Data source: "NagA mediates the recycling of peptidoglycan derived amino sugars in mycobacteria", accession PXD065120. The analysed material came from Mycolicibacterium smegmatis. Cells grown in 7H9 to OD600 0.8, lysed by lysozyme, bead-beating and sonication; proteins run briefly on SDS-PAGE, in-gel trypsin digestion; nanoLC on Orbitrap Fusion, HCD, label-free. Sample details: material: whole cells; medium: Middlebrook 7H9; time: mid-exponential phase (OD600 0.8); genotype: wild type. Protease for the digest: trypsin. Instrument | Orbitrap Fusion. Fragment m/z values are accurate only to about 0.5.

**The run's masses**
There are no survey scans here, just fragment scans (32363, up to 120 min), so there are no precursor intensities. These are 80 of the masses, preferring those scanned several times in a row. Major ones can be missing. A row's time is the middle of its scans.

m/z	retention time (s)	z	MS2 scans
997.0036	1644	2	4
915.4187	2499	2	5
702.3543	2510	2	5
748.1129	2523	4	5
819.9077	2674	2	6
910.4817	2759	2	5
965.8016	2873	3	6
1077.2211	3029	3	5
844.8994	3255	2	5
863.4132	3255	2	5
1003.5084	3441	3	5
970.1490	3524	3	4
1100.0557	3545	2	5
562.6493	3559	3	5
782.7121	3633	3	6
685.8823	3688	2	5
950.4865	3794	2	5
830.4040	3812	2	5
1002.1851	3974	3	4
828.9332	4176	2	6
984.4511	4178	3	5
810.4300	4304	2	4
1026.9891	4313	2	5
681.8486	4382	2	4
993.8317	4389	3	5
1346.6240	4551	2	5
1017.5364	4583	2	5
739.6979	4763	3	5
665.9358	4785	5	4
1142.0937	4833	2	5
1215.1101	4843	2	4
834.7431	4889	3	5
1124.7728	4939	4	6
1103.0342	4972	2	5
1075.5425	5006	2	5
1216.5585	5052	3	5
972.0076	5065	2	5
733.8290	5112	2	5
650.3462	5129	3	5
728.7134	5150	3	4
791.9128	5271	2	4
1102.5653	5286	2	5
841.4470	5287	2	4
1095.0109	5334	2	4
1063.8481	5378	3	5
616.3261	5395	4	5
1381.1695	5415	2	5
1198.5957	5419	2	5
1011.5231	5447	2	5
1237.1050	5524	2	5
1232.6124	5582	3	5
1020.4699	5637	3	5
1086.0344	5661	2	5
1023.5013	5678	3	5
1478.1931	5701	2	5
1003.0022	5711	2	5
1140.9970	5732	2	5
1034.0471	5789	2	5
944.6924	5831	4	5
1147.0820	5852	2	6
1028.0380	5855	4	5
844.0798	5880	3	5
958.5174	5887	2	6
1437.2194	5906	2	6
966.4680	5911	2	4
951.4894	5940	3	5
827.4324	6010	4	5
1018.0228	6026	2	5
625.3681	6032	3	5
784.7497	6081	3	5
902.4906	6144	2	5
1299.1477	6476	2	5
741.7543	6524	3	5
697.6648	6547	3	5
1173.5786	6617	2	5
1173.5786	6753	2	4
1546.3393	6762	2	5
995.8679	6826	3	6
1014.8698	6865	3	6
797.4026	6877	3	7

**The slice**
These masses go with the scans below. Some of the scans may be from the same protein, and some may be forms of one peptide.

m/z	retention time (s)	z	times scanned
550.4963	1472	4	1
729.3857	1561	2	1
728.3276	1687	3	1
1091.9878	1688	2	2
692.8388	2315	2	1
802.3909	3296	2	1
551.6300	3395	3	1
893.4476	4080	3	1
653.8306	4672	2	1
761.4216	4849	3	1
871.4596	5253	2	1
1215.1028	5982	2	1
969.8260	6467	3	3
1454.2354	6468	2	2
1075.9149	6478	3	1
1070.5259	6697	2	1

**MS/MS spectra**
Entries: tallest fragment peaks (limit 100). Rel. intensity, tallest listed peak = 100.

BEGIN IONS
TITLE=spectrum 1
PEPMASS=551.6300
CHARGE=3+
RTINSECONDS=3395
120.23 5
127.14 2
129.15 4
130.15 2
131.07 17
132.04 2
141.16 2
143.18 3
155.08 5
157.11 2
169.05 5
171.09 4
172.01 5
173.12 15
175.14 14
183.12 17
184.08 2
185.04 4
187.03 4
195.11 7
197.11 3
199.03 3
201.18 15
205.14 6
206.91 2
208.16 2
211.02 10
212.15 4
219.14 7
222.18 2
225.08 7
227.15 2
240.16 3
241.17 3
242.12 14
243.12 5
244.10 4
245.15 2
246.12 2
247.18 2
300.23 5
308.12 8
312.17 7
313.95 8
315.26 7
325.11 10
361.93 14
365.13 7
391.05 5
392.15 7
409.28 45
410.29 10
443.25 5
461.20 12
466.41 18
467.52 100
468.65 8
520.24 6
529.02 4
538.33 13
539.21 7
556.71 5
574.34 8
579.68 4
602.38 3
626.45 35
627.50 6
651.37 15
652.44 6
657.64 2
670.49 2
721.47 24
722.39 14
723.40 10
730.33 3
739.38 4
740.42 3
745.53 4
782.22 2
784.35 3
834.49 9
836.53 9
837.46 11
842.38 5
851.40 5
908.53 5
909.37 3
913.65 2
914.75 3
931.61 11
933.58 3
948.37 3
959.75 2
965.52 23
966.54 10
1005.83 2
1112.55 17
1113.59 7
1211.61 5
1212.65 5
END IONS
Putative IDs:
1. LQTVVFGGEALEPHR - very high
Explained peaks: 175.14: y(1) +R, 312.17: y(2) +H, 409.28: y(3) +P, 205.14: y(3)^2, 538.33: y(4) +E, 651.37: y(5) +L, 722.39: y(6) +A, 361.93: y(6)^2, 851.40: y(7) +E, 908.53: y(8) +G, 965.52: y(9) +G, 1112.55: y(10) +F, 1211.61: y(11) +V, 242.12: b(2) +LQ, 745.53: b(7), 931.61: b(9) +GE, 466.41: b(9)^2, 520.24: y(4)-H2O, 325.11: b(3)-H2O, 315.26: a(3), 120.23: imm(F), 410.29: y(3) 13C, 652.44: y(5) 13C, 909.37: y(8) 13C, 966.54: y(9) 13C, 1113.59: y(10) 13C

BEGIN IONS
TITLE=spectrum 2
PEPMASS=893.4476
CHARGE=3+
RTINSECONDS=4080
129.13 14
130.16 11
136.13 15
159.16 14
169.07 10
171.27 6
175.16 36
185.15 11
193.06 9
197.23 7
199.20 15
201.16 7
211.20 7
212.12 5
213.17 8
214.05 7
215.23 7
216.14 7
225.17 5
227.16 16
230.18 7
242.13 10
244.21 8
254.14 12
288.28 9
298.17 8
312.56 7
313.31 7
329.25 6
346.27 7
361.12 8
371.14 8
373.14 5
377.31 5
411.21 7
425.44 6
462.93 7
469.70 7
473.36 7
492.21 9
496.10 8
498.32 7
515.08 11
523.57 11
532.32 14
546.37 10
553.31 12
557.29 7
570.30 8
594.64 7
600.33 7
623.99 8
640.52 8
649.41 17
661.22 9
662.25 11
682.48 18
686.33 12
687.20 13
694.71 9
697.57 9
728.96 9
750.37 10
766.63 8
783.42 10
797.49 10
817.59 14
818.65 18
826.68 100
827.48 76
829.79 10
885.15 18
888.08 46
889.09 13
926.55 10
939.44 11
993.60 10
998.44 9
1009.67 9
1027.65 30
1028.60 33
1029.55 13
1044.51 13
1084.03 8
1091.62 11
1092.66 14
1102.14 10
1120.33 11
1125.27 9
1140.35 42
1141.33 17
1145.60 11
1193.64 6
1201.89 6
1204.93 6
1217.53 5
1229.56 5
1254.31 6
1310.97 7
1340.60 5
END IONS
Putative IDs:
1. RLSTIDLLDPQEHDRLDEWGNR - high
Explained peaks: 175.16: y(1) +R, 346.27: y(3) +GN, 532.32: y(4) +W, 661.22: y(5) +E, 649.41: y(10)^2, 826.68: y(13)^2 +PQE, 686.33: b(6), 1027.65: b(9) +LLD, 1028.60: y(8)-NH3, 553.31: b(5)-H2O, 682.48: b(12)-H2O^2, 129.13: a(1), 242.13: a(2), 817.59: b(14)^2 or y(13)-H2O^2, 1009.67: b(17)^2 or b(9)-H2O, 159.16: imm(W), 1029.55: y(8)-NH3 13C

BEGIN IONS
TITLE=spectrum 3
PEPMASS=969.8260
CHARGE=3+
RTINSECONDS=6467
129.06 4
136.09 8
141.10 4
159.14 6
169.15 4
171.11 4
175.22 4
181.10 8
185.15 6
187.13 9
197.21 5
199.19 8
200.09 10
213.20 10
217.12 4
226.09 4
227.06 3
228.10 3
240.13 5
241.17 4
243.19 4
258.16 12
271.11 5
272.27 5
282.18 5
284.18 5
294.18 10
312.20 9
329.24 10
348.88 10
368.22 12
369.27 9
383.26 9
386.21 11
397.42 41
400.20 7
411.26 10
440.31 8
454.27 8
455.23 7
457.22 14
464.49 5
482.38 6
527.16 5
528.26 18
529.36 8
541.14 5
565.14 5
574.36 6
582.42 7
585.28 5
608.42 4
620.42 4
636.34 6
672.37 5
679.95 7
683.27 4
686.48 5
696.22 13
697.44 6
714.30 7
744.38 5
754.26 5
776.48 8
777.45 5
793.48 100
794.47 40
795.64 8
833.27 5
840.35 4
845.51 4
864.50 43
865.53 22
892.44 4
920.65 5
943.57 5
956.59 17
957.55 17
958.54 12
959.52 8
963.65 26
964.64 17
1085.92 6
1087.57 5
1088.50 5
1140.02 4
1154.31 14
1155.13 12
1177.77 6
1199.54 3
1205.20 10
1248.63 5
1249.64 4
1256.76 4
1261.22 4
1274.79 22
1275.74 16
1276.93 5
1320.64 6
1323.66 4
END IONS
Putative IDs:
1. DAAQAAWGSVLEGFETPTLVAPPAQAGPR - very high
Explained peaks: 175.22: y(1) +R, 329.24: y(3) +GP, 400.20: y(4) +A, 348.88: y(7)^2 +PAQ, 793.48: y(8) +P, 397.42: y(8)^2, 864.50: y(9) +A, 963.65: y(10) +V, 1177.77: y(12) +TL, 1274.79: y(13) +P, 187.13: b(2) +DA, 258.16: b(3) +A, 386.21: b(4) +Q, 457.22: b(5) +A, 714.30: b(7) +AW, 957.55: b(10) +GSV, 1199.54: b(12) +LE, 312.20: y(3)-NH3, 383.26: y(4)-NH3, 776.48: y(8)-NH3, 169.15: b(2)-H2O, 240.13: b(3)-H2O, 368.22: b(4)-H2O, 440.31: b(5)-NH3, 528.26: b(6) or y(5), 777.45: y(8)-NH3 13C, 794.47: y(8) 13C, 865.53: y(9) 13C, 958.54: b(10) 13C, 964.64: y(10) 13C, 1275.74: y(13) 13C

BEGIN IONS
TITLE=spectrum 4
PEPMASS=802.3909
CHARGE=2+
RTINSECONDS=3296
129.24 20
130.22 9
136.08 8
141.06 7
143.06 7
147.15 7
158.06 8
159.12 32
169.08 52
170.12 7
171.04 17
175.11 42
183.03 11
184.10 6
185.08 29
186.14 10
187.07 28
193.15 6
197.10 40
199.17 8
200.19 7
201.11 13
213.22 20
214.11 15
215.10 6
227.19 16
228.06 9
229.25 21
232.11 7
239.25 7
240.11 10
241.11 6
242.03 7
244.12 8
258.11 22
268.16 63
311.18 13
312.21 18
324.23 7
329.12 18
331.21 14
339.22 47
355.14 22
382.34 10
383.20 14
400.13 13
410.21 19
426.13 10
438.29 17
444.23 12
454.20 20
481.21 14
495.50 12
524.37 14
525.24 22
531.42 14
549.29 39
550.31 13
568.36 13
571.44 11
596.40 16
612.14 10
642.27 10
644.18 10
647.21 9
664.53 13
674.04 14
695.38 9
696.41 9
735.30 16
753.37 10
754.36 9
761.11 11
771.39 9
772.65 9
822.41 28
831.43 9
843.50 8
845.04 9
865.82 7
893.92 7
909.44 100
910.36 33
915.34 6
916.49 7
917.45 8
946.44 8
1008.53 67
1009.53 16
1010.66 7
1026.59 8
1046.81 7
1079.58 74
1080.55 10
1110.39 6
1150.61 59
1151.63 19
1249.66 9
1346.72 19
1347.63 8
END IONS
Putative IDs:
1. DAAPVAAVSSADLC[Carbamidomethyl]TR - very high
Explained peaks: 175.11: y(1) +R, 549.29: y(4) +LC[Carbamidomethyl]T, 735.30: y(6) +AD, 822.41: y(7) +S, 909.44: y(8) +S, 1008.53: y(9) +V, 1079.58: y(10) +A, 1150.61: y(11) +A, 1249.66: y(12) +V, 1346.72: y(13) +P, 674.04: y(13)^2, 187.07: b(2) +DA, 258.11: b(3) +A, 355.14: b(4) +P, 454.20: b(5) +V, 525.24: b(6) +A, 596.40: b(7) +A, 695.38: b(8) +V, 158.06: y(1)-NH3, 169.08: b(2)-H2O, 240.11: b(3)-H2O, 159.12: a(2), 568.36: a(7), 550.31: y(4) 13C, 910.36: y(8) 13C, 1009.53: y(9) 13C, 1080.55: y(10) 13C, 1151.63: y(11) 13C, 1347.63: y(13) 13C

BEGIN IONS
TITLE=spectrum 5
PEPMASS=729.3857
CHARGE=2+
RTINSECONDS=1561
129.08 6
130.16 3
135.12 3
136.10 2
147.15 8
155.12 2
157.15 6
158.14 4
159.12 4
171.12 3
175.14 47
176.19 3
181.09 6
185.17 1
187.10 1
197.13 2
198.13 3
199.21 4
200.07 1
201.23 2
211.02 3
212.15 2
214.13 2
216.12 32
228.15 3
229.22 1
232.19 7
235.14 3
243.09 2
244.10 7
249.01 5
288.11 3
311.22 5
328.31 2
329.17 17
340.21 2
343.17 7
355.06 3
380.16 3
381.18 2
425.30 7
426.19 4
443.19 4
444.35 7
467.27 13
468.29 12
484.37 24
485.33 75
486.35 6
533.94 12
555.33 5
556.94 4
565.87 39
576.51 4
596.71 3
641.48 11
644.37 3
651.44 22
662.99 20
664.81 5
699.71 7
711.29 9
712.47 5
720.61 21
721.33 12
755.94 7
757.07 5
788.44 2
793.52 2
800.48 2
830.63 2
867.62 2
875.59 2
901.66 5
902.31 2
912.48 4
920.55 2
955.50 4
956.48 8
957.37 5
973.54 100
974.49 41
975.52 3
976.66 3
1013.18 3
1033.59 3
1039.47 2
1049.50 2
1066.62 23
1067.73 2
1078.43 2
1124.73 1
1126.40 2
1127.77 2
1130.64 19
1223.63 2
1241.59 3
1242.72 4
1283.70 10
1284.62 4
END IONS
Putative IDs:
1. RVLDAMATDPGRR - very high
Explained peaks: 175.14: y(1) +R, 485.33: y(4) +PGR, 974.49: y(9), 651.44: y(12)^2 +VLD, 484.37: b(4), 555.33: b(5) +A, 973.54: b(9), 1283.70: b(12) +PGR, 157.15: y(1)-H2O, 955.50: b(9)-H2O, 129.08: a(1), 228.15: a(2), 467.27: b(4)-NH3 or y(4)-H2O, 956.48: b(9)-NH3 or y(9)-H2O, 720.61: precursor-H2O^2, 721.33: precursor-NH3^2, 486.35: y(4) 13C, 975.52: y(9) 13C

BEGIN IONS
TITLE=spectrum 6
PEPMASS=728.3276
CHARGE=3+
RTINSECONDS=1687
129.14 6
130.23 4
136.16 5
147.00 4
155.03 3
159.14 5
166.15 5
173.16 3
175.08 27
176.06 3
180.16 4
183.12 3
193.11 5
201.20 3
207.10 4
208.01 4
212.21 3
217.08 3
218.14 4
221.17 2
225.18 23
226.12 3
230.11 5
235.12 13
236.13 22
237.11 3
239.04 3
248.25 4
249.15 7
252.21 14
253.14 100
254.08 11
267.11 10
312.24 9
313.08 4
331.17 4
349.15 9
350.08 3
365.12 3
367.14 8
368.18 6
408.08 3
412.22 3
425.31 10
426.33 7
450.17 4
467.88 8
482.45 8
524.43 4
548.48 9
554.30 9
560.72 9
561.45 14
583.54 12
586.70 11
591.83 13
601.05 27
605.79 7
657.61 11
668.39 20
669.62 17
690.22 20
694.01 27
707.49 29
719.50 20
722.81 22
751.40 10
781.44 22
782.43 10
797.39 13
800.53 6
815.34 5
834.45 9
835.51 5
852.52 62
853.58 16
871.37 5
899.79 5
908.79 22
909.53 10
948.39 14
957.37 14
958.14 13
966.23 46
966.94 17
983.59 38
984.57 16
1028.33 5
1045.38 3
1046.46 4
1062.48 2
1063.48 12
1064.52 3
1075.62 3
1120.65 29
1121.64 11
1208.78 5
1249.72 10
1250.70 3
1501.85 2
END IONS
Putative IDs:
1. DHNDTVDHEHMALNEIHR - very high
Explained peaks: 175.08: y(1) +R, 312.24: y(2) +H, 425.31: y(3) +I, 554.30: y(4) +E, 668.39: y(5) +N, 781.44: y(6) +L, 852.52: y(7) +A, 983.59: y(8) +M, 1120.65: y(9) +H, 560.72: y(9)^2, 1249.72: y(10) +E, 694.01: y(11)^2 +H, 1501.85: y(12) +D, 751.40: y(12)^2, 908.79: y(15)^2 +DTV, 966.23: y(16)^2 +N, 690.22: y(17)^3 +H, 253.14: b(2) +DH, 367.14: b(3) +N, 797.39: b(7), 1063.48: b(9) +HE, 601.05: b(10)^2 +H, 815.34: b(14)^2, 834.45: y(7)-H2O, 235.12: b(2)-H2O, 349.15: b(3)-H2O, 1046.46: b(9)-NH3, 591.83: b(10)-H2O^2, 225.18: a(2), 782.43: y(6) 13C, 853.58: y(7) 13C, 984.57: y(8) 13C, 1064.52: b(9) 13C, 1121.64: y(9) 13C, 1250.70: y(10) 13C

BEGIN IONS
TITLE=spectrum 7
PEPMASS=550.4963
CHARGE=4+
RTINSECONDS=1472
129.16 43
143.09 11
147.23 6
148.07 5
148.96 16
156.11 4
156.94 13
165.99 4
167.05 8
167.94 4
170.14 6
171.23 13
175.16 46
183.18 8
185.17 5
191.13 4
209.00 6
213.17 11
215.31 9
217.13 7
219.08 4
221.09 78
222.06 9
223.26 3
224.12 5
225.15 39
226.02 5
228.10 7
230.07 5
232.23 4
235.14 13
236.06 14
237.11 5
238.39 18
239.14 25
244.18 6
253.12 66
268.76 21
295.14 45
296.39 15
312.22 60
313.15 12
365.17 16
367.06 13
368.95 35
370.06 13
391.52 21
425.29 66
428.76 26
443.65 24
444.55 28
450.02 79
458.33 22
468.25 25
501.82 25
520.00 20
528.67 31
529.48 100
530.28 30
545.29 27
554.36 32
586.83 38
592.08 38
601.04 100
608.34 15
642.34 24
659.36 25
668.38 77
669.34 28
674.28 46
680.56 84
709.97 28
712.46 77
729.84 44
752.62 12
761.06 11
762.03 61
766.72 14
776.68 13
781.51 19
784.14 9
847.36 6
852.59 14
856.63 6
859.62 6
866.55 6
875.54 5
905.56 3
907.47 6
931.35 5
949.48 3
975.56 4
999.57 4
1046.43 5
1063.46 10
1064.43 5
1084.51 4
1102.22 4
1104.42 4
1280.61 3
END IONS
Compared with scan 6, the neutral mass is about 16.00 Da heavier. The peaks in common include that scan's b(10)^2, y(1), y(2), y(3), y(4), y(5), y(6) and y(7). Moved by the same mass: that scan's y(8) to 999.57.
Putative IDs:
1. DHNDTVDHEHM[Oxidation]ALNEIHR - very high
Explained peaks: 175.16: y(1) +R, 312.22: y(2) +H, 425.29: y(3) +I, 213.17: y(3)^2, 554.36: y(4) +E, 668.38: y(5) +N, 781.51: y(6) +L, 391.52: y(6)^2, 852.59: y(7) +A, 999.57: y(8) +M[Oxidation], 859.62: y(14)^2, 253.12: b(2) +DH, 367.06: b(3) +N, 1063.46: b(9), 601.04: b(10)^2 +H, 674.28: b(11)^2 +M[Oxidation], 450.02: b(11)^3, 709.97: b(12)^2 +A, 766.72: b(13)^2 +L, 295.14: y(2)-NH3, 235.14: b(2)-H2O, 1046.43: b(9)-NH3, 225.15: a(2), 669.34: y(5) 13C, 1064.43: b(9) 13C

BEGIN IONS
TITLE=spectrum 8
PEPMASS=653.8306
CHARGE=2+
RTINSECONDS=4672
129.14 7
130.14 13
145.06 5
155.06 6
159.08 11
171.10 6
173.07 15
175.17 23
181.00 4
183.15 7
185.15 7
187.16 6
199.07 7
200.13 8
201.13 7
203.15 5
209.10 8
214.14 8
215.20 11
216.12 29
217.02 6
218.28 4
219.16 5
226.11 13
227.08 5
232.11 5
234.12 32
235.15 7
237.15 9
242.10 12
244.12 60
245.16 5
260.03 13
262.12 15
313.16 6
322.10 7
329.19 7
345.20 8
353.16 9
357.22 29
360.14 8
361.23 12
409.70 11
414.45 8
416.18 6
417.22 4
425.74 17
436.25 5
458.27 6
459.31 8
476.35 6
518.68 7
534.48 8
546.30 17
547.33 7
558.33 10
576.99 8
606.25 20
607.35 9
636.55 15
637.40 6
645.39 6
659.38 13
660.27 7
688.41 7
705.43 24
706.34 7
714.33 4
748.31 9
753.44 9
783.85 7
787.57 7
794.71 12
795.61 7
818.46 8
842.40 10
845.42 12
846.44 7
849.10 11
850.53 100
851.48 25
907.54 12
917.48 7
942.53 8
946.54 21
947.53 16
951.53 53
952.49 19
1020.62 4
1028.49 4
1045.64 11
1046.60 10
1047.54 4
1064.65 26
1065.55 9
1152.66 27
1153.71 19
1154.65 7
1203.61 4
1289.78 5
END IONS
Putative IDs:
1. NFVTWLGAQDR - very high
Explained peaks: 175.17: y(1) +R, 546.30: y(5), 659.38: y(6) +L, 845.42: y(7) +W, 946.54: y(8) +T, 1045.64: y(9) +V, 262.12: b(2) +NF, 361.23: b(3) +V, 818.46: b(7), 1028.49: y(9)-NH3, 244.12: b(2)-H2O, 234.12: a(2), 159.08: imm(W), 547.33: y(5) 13C, 660.27: y(6) 13C, 846.44: y(7) 13C, 947.53: y(8) 13C

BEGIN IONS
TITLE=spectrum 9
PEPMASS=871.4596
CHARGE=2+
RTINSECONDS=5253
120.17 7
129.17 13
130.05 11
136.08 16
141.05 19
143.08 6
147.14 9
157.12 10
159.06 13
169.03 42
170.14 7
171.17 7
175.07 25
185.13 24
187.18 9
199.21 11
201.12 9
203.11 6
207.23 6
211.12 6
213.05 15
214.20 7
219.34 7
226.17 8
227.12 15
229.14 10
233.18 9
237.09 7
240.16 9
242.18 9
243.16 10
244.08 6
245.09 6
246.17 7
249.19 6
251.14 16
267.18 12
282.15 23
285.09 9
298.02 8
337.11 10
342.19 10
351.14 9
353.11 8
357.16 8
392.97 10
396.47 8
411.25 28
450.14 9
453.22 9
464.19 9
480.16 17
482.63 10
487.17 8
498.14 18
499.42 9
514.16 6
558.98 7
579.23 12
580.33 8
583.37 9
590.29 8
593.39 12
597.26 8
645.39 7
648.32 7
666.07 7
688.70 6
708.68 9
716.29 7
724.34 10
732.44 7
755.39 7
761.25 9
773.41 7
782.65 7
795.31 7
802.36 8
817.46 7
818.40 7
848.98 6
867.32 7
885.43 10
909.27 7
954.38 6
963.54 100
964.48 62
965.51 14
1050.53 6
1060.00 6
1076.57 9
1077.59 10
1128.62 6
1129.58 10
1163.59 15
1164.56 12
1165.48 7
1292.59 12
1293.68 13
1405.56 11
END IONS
Putative IDs:
1. PAPALESIPASFAESVR - very high
Explained peaks: 175.07: y(1) +R, 795.31: y(7), 963.54: y(9) +PA, 1076.57: y(10) +I, 1163.59: y(11) +S, 1292.59: y(12) +E, 1405.56: y(13) +L, 169.03: b(2) +PA, 337.11: b(4) +PA, 450.14: b(5) +L, 579.23: b(6) +E, 157.12: y(1)-H2O, 648.32: b(7)-H2O, 141.05: a(2), 120.17: imm(F), 964.48: y(9) 13C, 1164.56: y(11) 13C

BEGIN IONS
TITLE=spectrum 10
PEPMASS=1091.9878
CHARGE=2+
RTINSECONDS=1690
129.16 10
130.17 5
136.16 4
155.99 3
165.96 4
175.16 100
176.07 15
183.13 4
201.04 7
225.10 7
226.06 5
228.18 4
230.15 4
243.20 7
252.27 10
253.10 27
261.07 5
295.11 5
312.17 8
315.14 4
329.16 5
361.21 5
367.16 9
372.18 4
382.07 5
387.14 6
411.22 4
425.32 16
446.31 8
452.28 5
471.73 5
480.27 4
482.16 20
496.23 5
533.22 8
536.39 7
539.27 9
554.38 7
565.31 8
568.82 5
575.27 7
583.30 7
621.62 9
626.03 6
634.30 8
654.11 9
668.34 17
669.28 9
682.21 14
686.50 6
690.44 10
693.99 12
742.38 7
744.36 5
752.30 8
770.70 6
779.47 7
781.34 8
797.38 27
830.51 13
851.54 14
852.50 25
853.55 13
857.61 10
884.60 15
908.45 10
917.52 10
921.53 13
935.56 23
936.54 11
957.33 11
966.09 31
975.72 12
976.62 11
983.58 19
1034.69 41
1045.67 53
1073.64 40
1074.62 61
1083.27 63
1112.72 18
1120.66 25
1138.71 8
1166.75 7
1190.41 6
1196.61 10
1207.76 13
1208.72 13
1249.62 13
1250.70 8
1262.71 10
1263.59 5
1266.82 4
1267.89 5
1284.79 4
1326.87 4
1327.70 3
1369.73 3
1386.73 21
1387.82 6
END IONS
The same neutral mass as scan 6, at another charge and at about the same time. Recurring here: scan 6's y(5), y(6), y(7), y(8), y(9), y(10), y(11)^2 and y(16)^2.
Putative IDs:
1. DHNDTVDHEHMALNEIHR - very high
Explained peaks: 175.16: y(1) +R, 312.17: y(2) +H, 425.32: y(3) +I, 554.38: y(4) +E, 668.34: y(5) +N, 781.34: y(6) +L, 852.50: y(7) +A, 983.58: y(8) +M, 1120.66: y(9) +H, 1249.62: y(10) +E, 1386.73: y(11) +H, 693.99: y(11)^2, 851.54: y(14)^2 +TVD, 966.09: y(16)^2 +ND, 1034.69: y(17)^2 +H, 253.10: b(2) +DH, 367.16: b(3) +N, 482.16: b(4) +D, 583.30: b(5) +T, 682.21: b(6) +V, 797.38: b(7) +D, 295.11: y(2)-NH3, 536.39: y(4)-H2O, 1369.73: y(11)-NH3, 565.31: b(5)-H2O, 779.47: b(7)-H2O, 917.52: b(8)-NH3, 225.10: a(2), 1083.27: precursor-H2O^2, 669.28: y(5) 13C, 853.55: y(7) 13C, 1250.70: y(10) 13C, 1387.82: y(11) 13C

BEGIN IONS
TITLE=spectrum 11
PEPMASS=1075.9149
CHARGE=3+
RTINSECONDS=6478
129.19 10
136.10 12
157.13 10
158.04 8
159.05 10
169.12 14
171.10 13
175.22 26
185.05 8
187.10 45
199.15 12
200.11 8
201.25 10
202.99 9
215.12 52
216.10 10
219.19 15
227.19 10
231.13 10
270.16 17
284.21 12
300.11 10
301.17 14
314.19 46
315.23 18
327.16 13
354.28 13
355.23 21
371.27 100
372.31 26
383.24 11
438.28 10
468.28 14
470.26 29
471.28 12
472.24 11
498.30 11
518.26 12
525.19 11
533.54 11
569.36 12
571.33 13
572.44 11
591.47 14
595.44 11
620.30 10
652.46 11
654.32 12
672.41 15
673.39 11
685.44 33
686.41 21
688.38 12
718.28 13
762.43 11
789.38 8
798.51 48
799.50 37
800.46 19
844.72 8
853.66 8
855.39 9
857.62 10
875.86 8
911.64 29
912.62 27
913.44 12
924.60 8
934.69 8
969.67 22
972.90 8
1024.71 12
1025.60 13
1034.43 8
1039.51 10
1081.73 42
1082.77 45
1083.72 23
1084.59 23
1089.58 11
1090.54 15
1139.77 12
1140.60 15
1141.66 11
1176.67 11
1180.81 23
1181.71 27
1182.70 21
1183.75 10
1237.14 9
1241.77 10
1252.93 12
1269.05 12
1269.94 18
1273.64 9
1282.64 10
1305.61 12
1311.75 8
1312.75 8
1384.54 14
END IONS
Putative IDs:
1. DVVFGTAVSGRPVDLAGADSMVGLLINTVPVR - very high
Explained peaks: 175.22: y(1) +R, 371.27: y(3) +PV, 470.26: y(4) +V, 571.33: y(5) +T, 685.44: y(6) +N, 798.51: y(7) +I, 911.64: y(8) +L, 1024.71: y(9) +L, 1081.73: y(10) +G, 1180.81: y(11) +V, 1311.75: y(12) +M, 215.12: b(2) +DV, 314.19: b(3) +V, 518.26: b(5) +FG, 789.38: b(8) +TAV, 1089.58: b(11) +SGR, 157.13: y(1)-H2O, 354.28: y(3)-NH3, 672.41: b(7)-H2O, 187.10: a(2), 372.31: y(3) 13C, 471.28: y(4) 13C

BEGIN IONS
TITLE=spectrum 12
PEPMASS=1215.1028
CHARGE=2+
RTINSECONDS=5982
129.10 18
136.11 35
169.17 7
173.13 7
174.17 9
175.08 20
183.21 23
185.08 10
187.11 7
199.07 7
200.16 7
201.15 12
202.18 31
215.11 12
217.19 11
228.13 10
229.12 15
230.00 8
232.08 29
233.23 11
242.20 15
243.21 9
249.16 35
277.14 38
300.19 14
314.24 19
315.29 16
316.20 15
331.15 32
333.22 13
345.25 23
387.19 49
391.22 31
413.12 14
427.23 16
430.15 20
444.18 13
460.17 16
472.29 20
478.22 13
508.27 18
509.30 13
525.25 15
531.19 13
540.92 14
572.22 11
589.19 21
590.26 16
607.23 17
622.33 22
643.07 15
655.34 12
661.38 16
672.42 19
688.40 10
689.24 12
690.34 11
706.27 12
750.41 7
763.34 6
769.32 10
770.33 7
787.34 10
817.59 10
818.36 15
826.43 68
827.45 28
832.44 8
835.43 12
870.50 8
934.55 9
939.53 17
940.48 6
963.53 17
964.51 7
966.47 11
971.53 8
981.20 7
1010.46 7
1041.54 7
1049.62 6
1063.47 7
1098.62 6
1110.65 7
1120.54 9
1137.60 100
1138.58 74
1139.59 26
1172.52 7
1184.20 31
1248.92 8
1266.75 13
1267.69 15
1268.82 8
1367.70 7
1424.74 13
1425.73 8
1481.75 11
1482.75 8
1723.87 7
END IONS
Putative IDs:
1. YLNSEVELGGTEPTIGFNYLGR - very high
Explained peaks: 175.08: y(1) +R, 232.08: y(2) +G, 345.25: y(3) +L, 508.27: y(4) +Y, 622.33: y(5) +N, 769.32: y(6) +F, 826.43: y(7) +G, 939.53: y(8) +I, 1137.60: y(10) +PT, 1266.75: y(11) +E, 1367.70: y(12) +T, 1424.74: y(13) +G, 1481.75: y(14) +G, 1723.87: y(16) +EL, 277.14: b(2) +YL, 391.22: b(3) +N, 478.22: b(4) +S, 607.23: b(5) +E, 706.27: b(6) +V, 835.43: b(7) +E, 215.11: y(2)-NH3, 1120.54: y(10)-NH3, 460.17: b(4)-H2O, 589.19: b(5)-H2O, 688.40: b(6)-H2O, 689.24: b(6)-NH3, 818.36: b(7)-NH3, 249.16: a(2), 827.45: y(7) 13C, 940.48: y(8) 13C, 1138.58: y(10) 13C, 1425.73: y(13) 13C, 1482.75: y(14) 13C

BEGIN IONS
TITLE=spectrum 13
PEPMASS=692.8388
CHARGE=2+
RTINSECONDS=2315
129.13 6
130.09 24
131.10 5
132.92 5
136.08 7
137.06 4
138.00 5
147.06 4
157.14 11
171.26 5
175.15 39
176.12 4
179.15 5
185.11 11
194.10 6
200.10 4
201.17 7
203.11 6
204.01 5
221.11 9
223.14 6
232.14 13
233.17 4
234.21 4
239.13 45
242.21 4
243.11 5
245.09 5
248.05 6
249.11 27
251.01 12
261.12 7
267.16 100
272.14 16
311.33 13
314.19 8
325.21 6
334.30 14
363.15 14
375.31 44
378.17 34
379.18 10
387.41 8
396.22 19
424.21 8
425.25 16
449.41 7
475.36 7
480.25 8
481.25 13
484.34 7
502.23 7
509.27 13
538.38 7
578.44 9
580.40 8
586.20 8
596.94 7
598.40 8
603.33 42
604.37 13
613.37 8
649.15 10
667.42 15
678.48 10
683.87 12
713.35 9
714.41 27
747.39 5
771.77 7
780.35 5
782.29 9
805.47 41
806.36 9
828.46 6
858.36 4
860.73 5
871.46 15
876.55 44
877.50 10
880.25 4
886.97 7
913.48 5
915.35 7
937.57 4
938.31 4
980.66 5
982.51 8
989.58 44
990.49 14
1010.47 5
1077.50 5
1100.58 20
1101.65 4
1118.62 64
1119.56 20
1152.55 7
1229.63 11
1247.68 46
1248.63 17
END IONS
Putative IDs:
1. HEELASDIDLSR - very high
Explained peaks: 175.15: y(1) +R, 375.31: y(3) +LS, 603.33: y(5) +ID, 805.47: y(7) +SD, 876.55: y(8) +A, 989.58: y(9) +L, 1118.62: y(10) +E, 1247.68: y(11) +E, 267.16: b(2) +HE, 396.22: b(3) +E, 509.27: b(4) +L, 580.40: b(5) +A, 667.42: b(6) +S, 334.30: b(6)^2, 782.29: b(7) +D, 1010.47: b(9) +ID, 157.14: y(1)-H2O, 245.09: y(2)-NH3, 1100.58: y(10)-H2O, 1229.63: y(11)-H2O, 249.11: b(2)-H2O, 378.17: b(3)-H2O, 239.13: a(2), 481.25: a(4), 982.51: a(9), 683.87: precursor-H2O^2, 379.18: b(3)-H2O 13C, 604.37: y(5) 13C, 806.36: y(7) 13C, 990.49: y(9) 13C, 1119.56: y(10) 13C, 1248.63: y(11) 13C

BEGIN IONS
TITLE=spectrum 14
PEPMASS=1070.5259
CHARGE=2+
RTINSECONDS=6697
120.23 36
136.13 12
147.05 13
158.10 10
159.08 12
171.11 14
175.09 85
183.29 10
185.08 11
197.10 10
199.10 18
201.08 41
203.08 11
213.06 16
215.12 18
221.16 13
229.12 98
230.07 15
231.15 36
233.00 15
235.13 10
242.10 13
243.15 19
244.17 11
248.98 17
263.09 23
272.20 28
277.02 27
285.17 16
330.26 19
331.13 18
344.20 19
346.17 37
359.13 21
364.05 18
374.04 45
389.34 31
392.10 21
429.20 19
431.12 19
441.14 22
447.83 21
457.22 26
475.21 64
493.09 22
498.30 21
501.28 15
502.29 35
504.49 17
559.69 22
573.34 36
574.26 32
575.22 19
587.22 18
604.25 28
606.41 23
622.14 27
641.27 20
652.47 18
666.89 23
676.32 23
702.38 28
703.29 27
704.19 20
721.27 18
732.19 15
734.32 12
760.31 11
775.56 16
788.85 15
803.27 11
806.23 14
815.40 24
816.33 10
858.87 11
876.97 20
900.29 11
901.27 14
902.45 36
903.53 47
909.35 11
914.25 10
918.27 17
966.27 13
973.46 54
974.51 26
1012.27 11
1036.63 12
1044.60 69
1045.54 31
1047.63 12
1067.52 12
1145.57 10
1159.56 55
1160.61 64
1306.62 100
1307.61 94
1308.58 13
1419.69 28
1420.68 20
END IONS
Putative IDs:
1. VEFDTEIFDAASIEALVDR - very high
Explained peaks: 175.09: y(1) +R, 389.34: y(3) +VD, 502.29: y(4) +L, 573.34: y(5) +A, 702.38: y(6) +E, 815.40: y(7) +I, 902.45: y(8) +S, 973.46: y(9) +A, 1044.60: y(10) +A, 1159.56: y(11) +D, 1306.62: y(12) +F, 1419.69: y(13) +I, 229.12: b(2) +VE, 721.27: b(6), 158.10: y(1)-NH3, 201.08: a(2), 120.23: imm(F), 974.51: y(9) 13C, 1045.54: y(10) 13C, 1307.61: y(12) 13C

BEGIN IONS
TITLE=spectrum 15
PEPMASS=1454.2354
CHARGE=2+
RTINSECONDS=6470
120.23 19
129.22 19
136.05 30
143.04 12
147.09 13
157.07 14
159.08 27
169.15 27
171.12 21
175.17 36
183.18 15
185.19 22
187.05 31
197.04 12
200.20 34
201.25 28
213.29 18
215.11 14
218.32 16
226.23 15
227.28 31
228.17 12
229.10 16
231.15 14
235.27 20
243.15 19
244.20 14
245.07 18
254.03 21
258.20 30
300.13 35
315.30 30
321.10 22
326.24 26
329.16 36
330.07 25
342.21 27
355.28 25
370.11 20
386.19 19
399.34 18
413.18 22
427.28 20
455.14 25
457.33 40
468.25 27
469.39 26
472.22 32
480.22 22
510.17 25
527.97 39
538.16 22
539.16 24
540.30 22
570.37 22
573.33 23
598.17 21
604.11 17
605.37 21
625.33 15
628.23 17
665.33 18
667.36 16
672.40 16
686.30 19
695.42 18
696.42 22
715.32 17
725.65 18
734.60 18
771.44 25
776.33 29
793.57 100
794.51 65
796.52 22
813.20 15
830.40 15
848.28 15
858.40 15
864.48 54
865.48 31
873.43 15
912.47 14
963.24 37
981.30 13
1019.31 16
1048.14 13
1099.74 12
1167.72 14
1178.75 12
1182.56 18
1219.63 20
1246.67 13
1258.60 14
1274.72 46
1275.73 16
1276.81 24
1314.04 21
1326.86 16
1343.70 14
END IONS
Same neutral mass as scan 3, in a different charge state and at about the same time. The peaks in common include that scan's b(4), b(5), y(1), y(3), y(8), y(9), y(10) and y(13).
Putative IDs:
1. DAAQAAWGSVLEGFETPTLVAPPAQAGPR - very high
Explained peaks: 175.17: y(1) +R, 329.16: y(3) +GP, 696.42: y(7), 793.57: y(8) +P, 864.48: y(9) +A, 963.24: y(10) +V, 1274.72: y(13) +PTL, 187.05: b(2) +DA, 258.20: b(3) +A, 386.19: b(4) +Q, 457.33: b(5) +A, 771.44: b(8) +AWG, 858.40: b(9) +S, 157.07: y(1)-H2O, 169.15: b(2)-H2O, 1182.56: b(12)-NH3, 686.30: a(7), 830.40: a(9), 510.17: b(6)-H2O or y(5)-H2O, 527.97: b(6) or y(5), 120.23: imm(F), 794.51: y(8) 13C, 865.48: y(9) 13C, 1275.73: y(13) 13C

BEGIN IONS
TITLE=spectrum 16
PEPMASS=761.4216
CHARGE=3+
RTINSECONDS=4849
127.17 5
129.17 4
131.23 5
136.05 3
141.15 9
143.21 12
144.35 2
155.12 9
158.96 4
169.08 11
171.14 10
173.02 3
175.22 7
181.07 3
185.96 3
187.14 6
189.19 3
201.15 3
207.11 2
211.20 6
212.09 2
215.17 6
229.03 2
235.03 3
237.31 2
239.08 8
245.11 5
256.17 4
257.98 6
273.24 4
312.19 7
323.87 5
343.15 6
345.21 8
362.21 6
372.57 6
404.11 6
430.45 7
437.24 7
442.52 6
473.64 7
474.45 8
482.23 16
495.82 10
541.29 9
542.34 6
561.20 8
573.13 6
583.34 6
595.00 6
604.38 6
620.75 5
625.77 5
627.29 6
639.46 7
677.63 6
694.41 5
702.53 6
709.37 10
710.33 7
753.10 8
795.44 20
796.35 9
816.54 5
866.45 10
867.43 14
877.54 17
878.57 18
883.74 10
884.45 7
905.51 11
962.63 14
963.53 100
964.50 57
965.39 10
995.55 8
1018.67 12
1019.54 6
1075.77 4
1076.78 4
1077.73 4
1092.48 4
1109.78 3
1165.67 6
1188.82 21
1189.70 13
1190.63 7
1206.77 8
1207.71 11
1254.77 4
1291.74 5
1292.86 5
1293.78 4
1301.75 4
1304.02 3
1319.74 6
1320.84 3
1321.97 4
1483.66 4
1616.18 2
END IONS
Relative to scan 9, this peptide measures about 540.34 Da heavier. Shared peaks include that scan's y(1), y(7) and y(9). Shifted by that mass: scan 9's b(2) to 709.37 (b(7) here), b(4) to 877.54 (b(9) here).
Putative IDs:
1. AVLTRPAPALESIPASFAESVR - very high
Explained peaks: 175.22: y(1) +R, 561.20: y(5), 795.44: y(7) +SF, 866.45: y(8) +A, 963.53: y(9) +P, 482.23: y(9)^2, 171.14: b(2) +AV, 541.29: b(5) +LTR, 709.37: b(7) +PA, 877.54: b(9) +PA, 495.82: b(10)^2 +L, 1206.77: b(12) +ES, 1319.74: b(13) +I, 1301.75: b(13)-H2O, 143.21: a(2), 962.63: a(10), 796.35: y(7) 13C, 964.50: y(9) 13C, 1320.84: b(13) 13C

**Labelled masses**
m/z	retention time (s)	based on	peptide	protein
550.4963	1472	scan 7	DHNDTVDHEHM[Oxidation]ALNEIHR	mps1
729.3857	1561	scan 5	RVLDAMATDPGRR	mps1
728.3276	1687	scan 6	DHNDTVDHEHMALNEIHR	mps1
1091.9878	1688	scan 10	DHNDTVDHEHMALNEIHR	mps1
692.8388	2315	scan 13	HEELASDIDLSR	mps1
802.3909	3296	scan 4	DAAPVAAVSSADLC[Carbamidomethyl]TR	mps1
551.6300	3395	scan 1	LQTVVFGGEALEPHR	mps1
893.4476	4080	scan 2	RLSTIDLLDPQEHDRLDEWGNR	mps1
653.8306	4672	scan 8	NFVTWLGAQDR	mps1
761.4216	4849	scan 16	AVLTRPAPALESIPASFAESVR	mps1
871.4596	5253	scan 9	PAPALESIPASFAESVR	mps1
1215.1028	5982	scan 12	YLNSEVELGGTEPTIGFNYLGR	mps1
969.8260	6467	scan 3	DAAQAAWGSVLEGFETPTLVAPPAQAGPR	mps1
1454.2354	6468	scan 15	DAAQAAWGSVLEGFETPTLVAPPAQAGPR	mps1
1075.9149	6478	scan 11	DVVFGTAVSGRPVDLAGADSMVGLLINTVPVR	mps1
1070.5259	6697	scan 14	VEFDTEIFDAASIEALVDR	mps1

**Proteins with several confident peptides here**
- Scans 1, 2, 3, 4, 5, 6, 7, 8, 9, 10, 11, 12, 13, 14, 15 and 16: 13 peptides of Non-ribosomal peptide synthetase (mps1, Q3L892). These scans cover residues 1298-1309, 1364-1385, 1680-1719, 1765-1796, 1815-1832, 1891-1909, 1912-1967, 2051-2066 and 2215-2229 of its 3431 residues.